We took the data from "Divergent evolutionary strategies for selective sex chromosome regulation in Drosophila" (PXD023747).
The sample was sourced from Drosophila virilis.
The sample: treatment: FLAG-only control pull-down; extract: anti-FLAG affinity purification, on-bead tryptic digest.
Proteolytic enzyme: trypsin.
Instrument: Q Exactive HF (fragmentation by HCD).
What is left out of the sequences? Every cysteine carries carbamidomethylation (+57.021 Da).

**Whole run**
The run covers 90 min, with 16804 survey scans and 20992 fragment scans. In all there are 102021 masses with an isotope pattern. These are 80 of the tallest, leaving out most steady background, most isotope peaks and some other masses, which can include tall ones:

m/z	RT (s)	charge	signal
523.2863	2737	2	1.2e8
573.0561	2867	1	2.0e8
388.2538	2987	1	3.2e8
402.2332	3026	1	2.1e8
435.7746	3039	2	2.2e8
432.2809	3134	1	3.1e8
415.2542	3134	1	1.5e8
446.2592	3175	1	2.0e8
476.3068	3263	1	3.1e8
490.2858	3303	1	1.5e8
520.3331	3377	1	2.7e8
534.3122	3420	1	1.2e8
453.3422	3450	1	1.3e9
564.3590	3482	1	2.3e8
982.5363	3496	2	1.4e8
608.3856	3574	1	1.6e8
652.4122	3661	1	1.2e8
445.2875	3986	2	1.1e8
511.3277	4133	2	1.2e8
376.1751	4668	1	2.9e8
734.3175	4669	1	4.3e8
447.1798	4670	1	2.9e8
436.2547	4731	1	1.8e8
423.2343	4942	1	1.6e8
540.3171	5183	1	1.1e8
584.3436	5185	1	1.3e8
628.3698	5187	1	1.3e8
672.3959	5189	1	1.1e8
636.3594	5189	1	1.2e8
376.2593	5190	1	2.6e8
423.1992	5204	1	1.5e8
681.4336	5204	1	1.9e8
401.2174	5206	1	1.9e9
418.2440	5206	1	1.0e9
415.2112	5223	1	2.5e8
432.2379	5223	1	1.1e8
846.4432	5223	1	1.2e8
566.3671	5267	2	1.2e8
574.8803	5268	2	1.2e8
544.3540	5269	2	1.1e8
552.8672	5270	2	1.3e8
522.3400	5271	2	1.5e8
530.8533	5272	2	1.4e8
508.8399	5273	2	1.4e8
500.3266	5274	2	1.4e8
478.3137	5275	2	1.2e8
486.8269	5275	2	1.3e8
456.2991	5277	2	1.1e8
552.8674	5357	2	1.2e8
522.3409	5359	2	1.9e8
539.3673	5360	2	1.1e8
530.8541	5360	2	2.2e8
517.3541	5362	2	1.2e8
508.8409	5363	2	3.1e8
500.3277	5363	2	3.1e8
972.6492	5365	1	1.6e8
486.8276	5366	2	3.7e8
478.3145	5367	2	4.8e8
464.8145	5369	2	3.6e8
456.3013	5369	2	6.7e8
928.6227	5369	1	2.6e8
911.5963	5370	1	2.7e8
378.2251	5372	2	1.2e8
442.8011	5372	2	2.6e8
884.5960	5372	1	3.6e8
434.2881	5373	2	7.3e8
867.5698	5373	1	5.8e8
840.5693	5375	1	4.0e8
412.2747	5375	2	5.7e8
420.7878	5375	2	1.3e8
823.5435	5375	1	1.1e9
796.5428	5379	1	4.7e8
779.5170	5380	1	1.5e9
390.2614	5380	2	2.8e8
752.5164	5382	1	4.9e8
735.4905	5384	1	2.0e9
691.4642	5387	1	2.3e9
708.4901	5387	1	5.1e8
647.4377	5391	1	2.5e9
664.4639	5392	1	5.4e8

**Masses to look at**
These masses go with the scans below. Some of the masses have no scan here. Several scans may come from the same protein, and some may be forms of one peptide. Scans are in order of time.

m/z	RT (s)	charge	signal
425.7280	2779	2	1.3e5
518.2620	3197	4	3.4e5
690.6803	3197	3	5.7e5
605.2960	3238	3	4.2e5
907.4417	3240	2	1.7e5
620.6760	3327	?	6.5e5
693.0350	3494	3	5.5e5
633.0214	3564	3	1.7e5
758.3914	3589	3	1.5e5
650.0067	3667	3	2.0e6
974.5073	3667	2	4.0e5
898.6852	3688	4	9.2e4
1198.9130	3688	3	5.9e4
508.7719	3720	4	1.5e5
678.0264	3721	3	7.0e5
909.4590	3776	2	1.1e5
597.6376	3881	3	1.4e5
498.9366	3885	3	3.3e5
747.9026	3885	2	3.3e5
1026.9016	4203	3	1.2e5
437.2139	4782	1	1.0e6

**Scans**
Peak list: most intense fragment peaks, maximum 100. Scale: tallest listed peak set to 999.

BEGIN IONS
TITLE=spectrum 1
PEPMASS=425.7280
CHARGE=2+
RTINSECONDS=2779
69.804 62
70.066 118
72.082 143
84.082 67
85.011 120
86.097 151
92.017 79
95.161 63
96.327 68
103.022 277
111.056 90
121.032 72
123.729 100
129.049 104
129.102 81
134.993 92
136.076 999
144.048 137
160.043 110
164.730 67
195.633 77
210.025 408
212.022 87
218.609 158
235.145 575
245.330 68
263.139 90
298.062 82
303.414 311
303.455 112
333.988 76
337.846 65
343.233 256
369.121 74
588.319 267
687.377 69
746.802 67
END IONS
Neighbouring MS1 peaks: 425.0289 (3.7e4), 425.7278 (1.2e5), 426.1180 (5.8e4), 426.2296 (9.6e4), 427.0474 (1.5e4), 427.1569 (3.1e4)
Putative IDs: {"YVMNPVK": "leaning, 80%", "anything else": "doubtful, 20%"}
Identified fragments: 343.233 = y3 +PVK | 588.319 = y5 +MN | 687.377 = y6 +V | 263.139 = b2 +YV | 129.102 = y1-H2O | 235.145 = a2 | 70.066 = P immonium | 72.082 = V immonium | 84.082 = K-NH3 immonium | 136.076 = Y immonium

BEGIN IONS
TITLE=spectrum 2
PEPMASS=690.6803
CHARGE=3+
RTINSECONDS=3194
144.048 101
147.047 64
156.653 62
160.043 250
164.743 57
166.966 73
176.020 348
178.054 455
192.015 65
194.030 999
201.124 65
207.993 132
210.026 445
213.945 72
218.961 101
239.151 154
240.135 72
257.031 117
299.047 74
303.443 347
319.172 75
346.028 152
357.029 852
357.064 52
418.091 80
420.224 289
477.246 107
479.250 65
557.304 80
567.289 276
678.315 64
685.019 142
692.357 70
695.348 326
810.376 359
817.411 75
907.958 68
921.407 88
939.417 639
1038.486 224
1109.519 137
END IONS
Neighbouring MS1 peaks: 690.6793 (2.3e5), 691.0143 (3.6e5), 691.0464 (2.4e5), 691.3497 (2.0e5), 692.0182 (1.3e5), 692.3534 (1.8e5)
Putative IDs: {"QKYGKVEQAVEDQFTSGR": "confident, 99%"}
Identified fragments: 319.172 = y3 +SGR | 567.289 = y5 +FT | 695.348 = y6 +Q | 810.376 = y7 +D | 939.417 = y8 +E | 1038.486 = y9 +V | 1109.519 = y10 +A | 420.224 = b3 +QKY | 477.246 = b4 +G | 678.315 = y6-NH3 | 921.407 = y8-H2O | 239.151 = b2-H2O | 240.135 = b2-NH3 | 557.304 = b10-H2O 2+

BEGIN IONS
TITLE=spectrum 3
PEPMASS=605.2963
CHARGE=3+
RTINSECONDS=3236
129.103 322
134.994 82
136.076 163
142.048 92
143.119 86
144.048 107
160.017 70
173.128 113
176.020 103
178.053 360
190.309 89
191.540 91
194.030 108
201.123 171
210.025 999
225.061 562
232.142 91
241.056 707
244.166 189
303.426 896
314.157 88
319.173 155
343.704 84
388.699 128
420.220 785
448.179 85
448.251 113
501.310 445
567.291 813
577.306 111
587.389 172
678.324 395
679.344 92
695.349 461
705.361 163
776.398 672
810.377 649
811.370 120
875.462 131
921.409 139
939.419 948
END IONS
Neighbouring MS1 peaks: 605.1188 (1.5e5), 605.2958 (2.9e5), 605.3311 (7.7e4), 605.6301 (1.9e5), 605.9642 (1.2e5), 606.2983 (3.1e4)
Relative to scan 2, this peptide measures about 256.15 Da lighter. Recurring here: scan 2's y3, y5, y6, y7 and y8.
Putative IDs: {"YGKVEQAVEDQFTSGR": "confident, 99%"}
Identified fragments: 232.142 = y2 +GR | 319.173 = y3 +S | 420.220 = y4 +T | 567.291 = y5 +F | 695.349 = y6 +Q | 810.377 = y7 +D | 939.419 = y8 +E | 448.251 = b4 | 577.306 = b5 +E | 705.361 = b6 +Q | 776.398 = b7 +A | 388.699 = b7 2+ | 875.462 = b8 +V | 678.324 = y6-NH3 | 921.409 = y8-H2O | 811.370 = b15-H2O 2+ | 136.076 = Y immonium

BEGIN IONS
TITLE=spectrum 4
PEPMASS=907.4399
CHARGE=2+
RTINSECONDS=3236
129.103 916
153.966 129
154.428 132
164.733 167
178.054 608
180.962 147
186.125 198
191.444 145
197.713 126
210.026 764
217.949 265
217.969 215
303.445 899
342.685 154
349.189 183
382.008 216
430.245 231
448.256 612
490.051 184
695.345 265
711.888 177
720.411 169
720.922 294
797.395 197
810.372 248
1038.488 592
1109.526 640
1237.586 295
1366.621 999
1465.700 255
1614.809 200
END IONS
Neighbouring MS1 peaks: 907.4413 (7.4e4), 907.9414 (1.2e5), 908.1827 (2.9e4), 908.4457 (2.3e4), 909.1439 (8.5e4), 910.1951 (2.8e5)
Same neutral mass as scan 3, in a different charge state and at about the same time. Recurring here: scan 3's b4, y6 and y7.
Putative IDs: {"YGKVEQAVEDQFTSGR": "confident, 99%"}
Identified fragments: 695.345 = y6 | 810.372 = y7 +D | 1038.488 = y9 +VE | 1109.526 = y10 +A | 1237.586 = y11 +Q | 1366.621 = y12 +E | 1465.700 = y13 +V | 797.395 = y14 2+ +K | 349.189 = b3 +YGK | 448.256 = b4 +V | 430.245 = b4-H2O | 186.125 = internal-GK

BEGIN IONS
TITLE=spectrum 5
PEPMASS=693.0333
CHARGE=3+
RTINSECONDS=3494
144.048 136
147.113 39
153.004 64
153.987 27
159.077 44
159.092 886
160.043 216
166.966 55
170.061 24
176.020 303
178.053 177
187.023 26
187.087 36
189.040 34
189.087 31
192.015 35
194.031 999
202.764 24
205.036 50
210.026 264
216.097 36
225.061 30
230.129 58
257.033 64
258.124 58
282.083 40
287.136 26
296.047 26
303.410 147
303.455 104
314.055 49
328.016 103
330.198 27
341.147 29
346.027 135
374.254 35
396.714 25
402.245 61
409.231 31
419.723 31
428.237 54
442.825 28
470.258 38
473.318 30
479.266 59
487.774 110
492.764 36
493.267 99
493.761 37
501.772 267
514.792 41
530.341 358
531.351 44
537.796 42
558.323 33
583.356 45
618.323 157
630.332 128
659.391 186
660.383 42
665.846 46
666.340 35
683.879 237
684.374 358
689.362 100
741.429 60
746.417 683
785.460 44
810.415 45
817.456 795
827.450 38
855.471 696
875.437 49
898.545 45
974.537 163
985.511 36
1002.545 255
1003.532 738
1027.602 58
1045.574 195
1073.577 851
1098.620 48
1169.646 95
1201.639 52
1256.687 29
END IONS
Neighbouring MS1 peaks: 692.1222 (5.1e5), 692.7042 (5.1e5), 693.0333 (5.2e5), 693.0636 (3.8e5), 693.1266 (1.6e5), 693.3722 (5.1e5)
Putative IDs: {"ALRLETGNFAWASEGVARK with an M+1 precursor": "fairly confident, 90%"}
Identified fragments: 147.113 = y1 +K | 374.254 = y3 +AR | 473.318 = y4 +V | 530.341 = y5 +G | 659.391 = y6 +E | 330.198 = y6 2+ | 746.417 = y7 +S | 817.456 = y8 +A | 409.231 = y8 2+ | 1003.532 = y9 +W | 537.796 = y10 2+ +A | 583.356 = b5 | 741.429 = b7 +TG | 855.471 = b8 +N | 428.237 = b8 2+ | 1002.545 = b9 +F | 501.772 = b9 2+ | 1073.577 = b10 +A | 630.332 = b11 2+ +W | 665.846 = b12 2+ +A | 493.761 = y9-NH3 2+ | 419.723 = b8-NH3 2+ | 985.511 = b9-NH3 | 492.764 = b9-H2O 2+ | 493.267 = b9-NH3 2+ | 159.077 = internal-TG | 230.129 = internal-AW-CO | 258.124 = internal-AW | 159.092 = W immonium

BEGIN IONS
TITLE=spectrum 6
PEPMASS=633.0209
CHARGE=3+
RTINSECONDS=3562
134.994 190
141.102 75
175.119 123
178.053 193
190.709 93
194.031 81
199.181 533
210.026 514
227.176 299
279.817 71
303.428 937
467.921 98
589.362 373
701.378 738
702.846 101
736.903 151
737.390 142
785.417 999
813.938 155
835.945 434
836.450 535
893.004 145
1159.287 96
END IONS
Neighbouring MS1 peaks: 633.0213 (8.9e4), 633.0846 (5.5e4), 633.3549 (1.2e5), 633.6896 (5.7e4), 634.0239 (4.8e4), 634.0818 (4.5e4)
Putative IDs: {"ILTPAPFQGRLPAGTMAR": "fairly confident, 90%"}
Identified fragments: 175.119 = y1 +R | 701.378 = y13 2+ | 785.417 = y15 2+ +PA | 835.945 = y16 2+ +T | 227.176 = b2 +IL | 199.181 = a2 | 836.450 = y16 2+ 13C

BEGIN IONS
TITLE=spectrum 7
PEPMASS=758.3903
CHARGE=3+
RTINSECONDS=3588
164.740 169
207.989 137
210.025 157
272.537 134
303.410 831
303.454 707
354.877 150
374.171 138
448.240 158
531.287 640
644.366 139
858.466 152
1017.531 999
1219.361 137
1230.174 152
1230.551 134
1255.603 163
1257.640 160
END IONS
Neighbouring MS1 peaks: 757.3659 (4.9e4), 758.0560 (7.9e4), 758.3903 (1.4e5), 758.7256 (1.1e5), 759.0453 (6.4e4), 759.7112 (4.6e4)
Putative IDs: {"NATRPQNLMTQPFELPATSR with an M+1 precursor": "tentative, 60%", "anything else": "tentative, 40%"}
Identified fragments: 531.287 = y5 | 644.366 = y6 +L | 1017.531 = y9 +PFE | 448.240 = b8 2+ | 1255.603 = b11 +MTQ | 374.171 = internal-PFE

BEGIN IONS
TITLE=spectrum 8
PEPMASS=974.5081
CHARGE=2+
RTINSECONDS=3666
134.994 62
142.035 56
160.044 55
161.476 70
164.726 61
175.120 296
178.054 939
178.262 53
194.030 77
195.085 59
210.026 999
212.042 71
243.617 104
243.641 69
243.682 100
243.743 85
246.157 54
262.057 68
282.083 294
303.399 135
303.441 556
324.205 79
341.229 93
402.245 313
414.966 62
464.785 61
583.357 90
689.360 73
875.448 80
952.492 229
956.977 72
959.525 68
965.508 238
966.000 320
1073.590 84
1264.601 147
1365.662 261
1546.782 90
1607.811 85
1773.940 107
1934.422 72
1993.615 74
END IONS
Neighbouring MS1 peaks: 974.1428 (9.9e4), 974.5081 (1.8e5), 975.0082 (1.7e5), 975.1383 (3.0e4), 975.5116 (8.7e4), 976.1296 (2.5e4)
Putative IDs: {"ALRLETGNFAWASEGVAR": "fairly confident, 90%"}
Identified fragments: 175.120 = y1 +R | 246.157 = y2 +A | 402.245 = y4 +GV | 689.360 = y7 +ASE | 875.448 = y8 +W | 1264.601 = y12 | 1365.662 = y13 +T | 1607.811 = y15 +LE | 341.229 = b3 +ALR | 583.357 = b5 +LE | 1073.590 = b10 | 1546.782 = b14 | 324.205 = b3-NH3 | 965.508 = precursor-H2O 2+ | 966.000 = precursor-NH3 2+

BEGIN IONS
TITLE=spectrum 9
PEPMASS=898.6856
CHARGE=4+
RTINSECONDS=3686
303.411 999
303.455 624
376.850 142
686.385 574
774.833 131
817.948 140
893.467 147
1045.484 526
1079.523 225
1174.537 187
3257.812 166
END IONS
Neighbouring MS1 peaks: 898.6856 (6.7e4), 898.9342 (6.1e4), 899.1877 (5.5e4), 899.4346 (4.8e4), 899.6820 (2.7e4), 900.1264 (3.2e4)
Putative IDs: {"VQQEATRPVKAYEGLDNEELFEDEDPLETAR": "tentative, 60%", "anything else": "tentative, 40%"}
Identified fragments: 686.385 = y6 | 1045.484 = y9 +DED | 1174.537 = y10 +E | 893.467 = b16 2+ | 1079.523 = b19 2+ +NEE

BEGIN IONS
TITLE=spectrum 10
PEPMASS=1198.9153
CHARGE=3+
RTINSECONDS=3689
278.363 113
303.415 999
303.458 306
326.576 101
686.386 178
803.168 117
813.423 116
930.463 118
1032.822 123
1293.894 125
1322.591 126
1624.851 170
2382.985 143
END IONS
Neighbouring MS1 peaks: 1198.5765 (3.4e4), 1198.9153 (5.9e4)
Putative IDs: {"VQQEATRPVKAYEGLDNEELFEDEDPLETAR with an M+3 precursor": "tentative, 60%", "anything else": "tentative, 40%"}
Identified fragments: 686.386 = y6 | 930.463 = y8 +ED | 813.423 = b7

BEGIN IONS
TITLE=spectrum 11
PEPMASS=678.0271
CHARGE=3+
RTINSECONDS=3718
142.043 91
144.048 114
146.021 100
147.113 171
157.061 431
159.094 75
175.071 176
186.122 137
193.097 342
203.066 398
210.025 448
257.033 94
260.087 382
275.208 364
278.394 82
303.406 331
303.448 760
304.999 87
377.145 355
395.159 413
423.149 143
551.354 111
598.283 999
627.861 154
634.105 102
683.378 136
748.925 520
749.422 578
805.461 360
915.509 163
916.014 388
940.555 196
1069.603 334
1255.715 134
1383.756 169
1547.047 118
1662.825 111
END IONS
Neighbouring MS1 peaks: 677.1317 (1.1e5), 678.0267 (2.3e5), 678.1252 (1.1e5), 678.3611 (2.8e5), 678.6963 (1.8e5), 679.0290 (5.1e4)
Putative IDs: {"SDGYILEGKELEFYLKK": "confident, 99%"}
Identified fragments: 147.113 = y1 +K | 275.208 = y2 +K | 551.354 = y4 +YL | 940.555 = y7 +LEF | 1069.603 = y8 +E | 627.861 = y10 2+ +GK | 1383.756 = y11 +E | 748.925 = y12 2+ +L | 805.461 = y13 2+ +I | 915.509 = y15 2+ +GY | 203.066 = b2 +SD | 260.087 = b3 +G | 423.149 = b4 +Y | 683.378 = y11-H2O 2+ | 175.071 = a2 | 395.159 = a4 | 749.422 = y12 2+ 13C

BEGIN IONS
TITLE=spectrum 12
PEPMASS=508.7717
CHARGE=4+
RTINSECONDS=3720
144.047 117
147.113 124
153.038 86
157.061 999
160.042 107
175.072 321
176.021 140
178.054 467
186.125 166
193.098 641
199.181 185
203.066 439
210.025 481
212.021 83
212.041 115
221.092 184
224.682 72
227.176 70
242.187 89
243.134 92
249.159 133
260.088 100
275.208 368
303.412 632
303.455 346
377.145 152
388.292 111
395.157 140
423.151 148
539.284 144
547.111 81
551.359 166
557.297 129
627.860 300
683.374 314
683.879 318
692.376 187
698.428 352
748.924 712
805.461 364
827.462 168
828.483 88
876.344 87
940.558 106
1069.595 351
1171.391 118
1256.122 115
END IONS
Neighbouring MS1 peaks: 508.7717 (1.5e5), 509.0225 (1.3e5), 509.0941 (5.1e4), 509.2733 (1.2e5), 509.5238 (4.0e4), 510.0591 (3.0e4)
The same neutral mass as scan 11, in a different charge state and at about the same time. Shared peaks include scan 11's y1, y2, y4, y7, y8, y10 2+, y12 2+ and y13 2+.
Putative IDs: {"SDGYILEGKELEFYLKK": "confident, 99%"}
Identified fragments: 147.113 = y1 +K | 275.208 = y2 +K | 388.292 = y3 +L | 551.359 = y4 +Y | 698.428 = y5 +F | 827.462 = y6 +E | 940.558 = y7 +L | 1069.595 = y8 +E | 627.860 = y10 2+ +GK | 692.376 = y11 2+ +E | 748.924 = y12 2+ +L | 805.461 = y13 2+ +I | 203.066 = b2 +SD | 260.088 = b3 +G | 423.151 = b4 +Y | 683.374 = y11-H2O 2+ | 175.072 = a2 | 395.157 = a4 | 186.125 = internal-GK | 193.098 = internal-GY-CO | 199.181 = internal-IL-CO | 221.092 = internal-GY | 227.176 = internal-IL | 242.187 = internal-LK | 243.134 = internal-LE | 683.879 = y11-H2O 2+ 13C

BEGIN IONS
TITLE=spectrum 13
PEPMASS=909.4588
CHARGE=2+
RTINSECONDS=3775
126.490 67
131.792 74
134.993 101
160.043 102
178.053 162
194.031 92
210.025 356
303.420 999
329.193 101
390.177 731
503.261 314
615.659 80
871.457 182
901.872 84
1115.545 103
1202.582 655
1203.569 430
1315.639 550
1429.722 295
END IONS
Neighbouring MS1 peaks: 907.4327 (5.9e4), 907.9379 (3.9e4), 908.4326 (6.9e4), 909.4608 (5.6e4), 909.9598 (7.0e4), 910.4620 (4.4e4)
Putative IDs: {"NFQILSEDGGLSEVGPR": "fairly confident, 90%"}
Identified fragments: 329.193 = y3 +GPR | 871.457 = y9 | 1115.545 = y11 +ED | 1202.582 = y12 +S | 1315.639 = y13 +L | 390.177 = b3 +NFQ | 503.261 = b4 +I

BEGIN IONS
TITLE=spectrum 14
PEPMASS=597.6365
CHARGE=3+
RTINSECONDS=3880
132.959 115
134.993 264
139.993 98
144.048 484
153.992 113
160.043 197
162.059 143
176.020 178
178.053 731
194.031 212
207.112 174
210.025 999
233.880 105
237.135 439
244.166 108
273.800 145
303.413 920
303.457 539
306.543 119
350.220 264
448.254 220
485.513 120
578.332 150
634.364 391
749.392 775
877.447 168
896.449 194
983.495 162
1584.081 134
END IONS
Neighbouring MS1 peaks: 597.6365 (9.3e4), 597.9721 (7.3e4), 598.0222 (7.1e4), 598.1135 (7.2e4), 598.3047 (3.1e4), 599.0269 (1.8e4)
Putative IDs: {"VHLLDTESFDSVFGPK": "confident, 99%"}
Identified fragments: 244.166 = y2 +PK | 448.254 = y4 +FG | 634.364 = y6 +SV | 749.392 = y7 +D | 896.449 = y8 +F | 983.495 = y9 +S | 237.135 = b2 +VH | 350.220 = b3 +L | 578.332 = b5 +LD | 877.447 = b8-H2O

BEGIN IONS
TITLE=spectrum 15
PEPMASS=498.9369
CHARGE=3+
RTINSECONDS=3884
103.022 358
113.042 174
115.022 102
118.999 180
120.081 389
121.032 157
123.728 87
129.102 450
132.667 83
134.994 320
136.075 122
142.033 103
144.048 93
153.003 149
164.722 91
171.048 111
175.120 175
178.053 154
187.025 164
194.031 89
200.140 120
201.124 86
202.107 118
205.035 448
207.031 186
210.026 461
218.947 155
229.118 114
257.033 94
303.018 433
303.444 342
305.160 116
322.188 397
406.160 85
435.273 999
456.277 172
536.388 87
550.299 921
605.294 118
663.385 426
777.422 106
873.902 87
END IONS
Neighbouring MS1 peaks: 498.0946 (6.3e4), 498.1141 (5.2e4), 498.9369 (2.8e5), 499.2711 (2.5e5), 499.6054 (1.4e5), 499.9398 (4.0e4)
Putative IDs: {"AKFEELNLDLFR": "confident, 99%"}
Identified fragments: 175.120 = y1 +R | 322.188 = y2 +F | 435.273 = y3 +L | 550.299 = y4 +D | 663.385 = y5 +L | 777.422 = y6 +N | 200.140 = b2 +AK | 605.294 = b5 +FEE | 305.160 = y2-NH3 | 406.160 = internal-FEE | 120.081 = F immonium

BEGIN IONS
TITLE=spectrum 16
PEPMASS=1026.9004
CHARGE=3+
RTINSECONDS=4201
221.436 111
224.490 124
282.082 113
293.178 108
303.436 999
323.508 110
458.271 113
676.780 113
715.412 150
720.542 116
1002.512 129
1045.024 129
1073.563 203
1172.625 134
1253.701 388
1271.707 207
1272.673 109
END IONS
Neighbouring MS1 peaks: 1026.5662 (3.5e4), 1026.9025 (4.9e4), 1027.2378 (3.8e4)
Putative IDs: {"LVGDTSPINVNVLEN[Deamidated]KLVVATADASVPVSR": "doubtful, 15%", "LVGDTSPINVN[Deamidated]VLENKLVVATADASVPVSR": "doubtful, 15%", "LVGDTSPIN[Deamidated]VNVLENKLVVATADASVPVSR": "doubtful, 15%", "LVGDTSPINVNVLENKLVVATADASVPVSR with an M+1 precursor": "doubtful, 10%", "anything else": "tentative, 45%"}
A deamidated peptide is hard to tell from a heavier isotope of the unmodified one.
Identified fragments (top candidate): 458.271 = y4 | 715.412 = y7 +ASV | 1002.512 = y10 +TAD | 1073.563 = y11 +A | 1172.625 = y12 +V | 1271.707 = y13 +V | 1253.701 = y24 2+

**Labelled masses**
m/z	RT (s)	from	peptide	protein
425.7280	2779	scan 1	YVMNPVK (uncertain)	Ribosome biogenesis protein BRX1 homolog (B4LBQ6), if the peptide is right
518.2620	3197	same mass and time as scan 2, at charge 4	QKYGKVEQAVEDQFTSGR	40S ribosomal protein S8 (B4M5R4)
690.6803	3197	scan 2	QKYGKVEQAVEDQFTSGR	40S ribosomal protein S8 (B4M5R4)
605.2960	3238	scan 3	YGKVEQAVEDQFTSGR	40S ribosomal protein S8 (B4M5R4)
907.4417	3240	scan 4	YGKVEQAVEDQFTSGR	40S ribosomal protein S8 (B4M5R4)
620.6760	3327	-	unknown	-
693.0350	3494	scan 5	ALRLETGNFAWASEGVARK with an M+1 precursor	40S ribosomal protein S8 (B4M5R4)
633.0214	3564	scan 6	ILTPAPFQGRLPAGTMAR	Nucleolar GTP-binding protein 2 (B4LQ36)
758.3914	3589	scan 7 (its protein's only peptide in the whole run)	NATRPQNLMTQPFELPATSR with an M+1 precursor (uncertain)	Guanylate kinase-associated protein mars (B4MCM0), if the peptide is right (rests on one peptide)
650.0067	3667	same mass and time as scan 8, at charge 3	ALRLETGNFAWASEGVAR	40S ribosomal protein S8 (B4M5R4)
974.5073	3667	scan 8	ALRLETGNFAWASEGVAR	40S ribosomal protein S8 (B4M5R4)
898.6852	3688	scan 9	VQQEATRPVKAYEGLDNEELFEDEDPLETAR (uncertain)	Ribosome biogenesis protein BRX1 homolog (B4LBQ6), if the peptide is right
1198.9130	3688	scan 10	VQQEATRPVKAYEGLDNEELFEDEDPLETAR with an M+3 precursor (uncertain)	Ribosome biogenesis protein BRX1 homolog (B4LBQ6), if the peptide is right
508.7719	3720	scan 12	SDGYILEGKELEFYLKK	40S ribosomal protein S8 (B4M5R4)
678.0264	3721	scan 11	SDGYILEGKELEFYLKK	40S ribosomal protein S8 (B4M5R4)
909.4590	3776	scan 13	NFQILSEDGGLSEVGPR	Ribosome biogenesis protein BRX1 homolog (B4LBQ6)
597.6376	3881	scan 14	VHLLDTESFDSVFGPK	Nucleolar GTP-binding protein 2 (B4LQ36)
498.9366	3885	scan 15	AKFEELNLDLFR	Endoplasmic reticulum chaperone BIP (B4M8B4)
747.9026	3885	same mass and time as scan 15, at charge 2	AKFEELNLDLFR	Endoplasmic reticulum chaperone BIP (B4M8B4)
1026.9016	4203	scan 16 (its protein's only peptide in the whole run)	LVGDTSPINVNVLEN[Deamidated]KLVVATADASVPVSR (only a guess)	Uncharacterized protein (B4LB41), if the peptide is right (rests on one peptide)
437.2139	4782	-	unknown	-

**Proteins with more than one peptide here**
- Scans 2, 3, 4, 5, 8, 11 and 12: 5 peptides of 40S ribosomal protein S8 (Dvir\GJ10625, B4M5R4). These scans cover residues 57-75, 155-172 and 187-203 of its 208 residues.
- Scans 6 and 14: 2 peptides of Nucleolar GTP-binding protein 2 (Dvir\GJ20899, B4LQ36). These scans cover residues 63-80 and 137-152 of its 682 residues.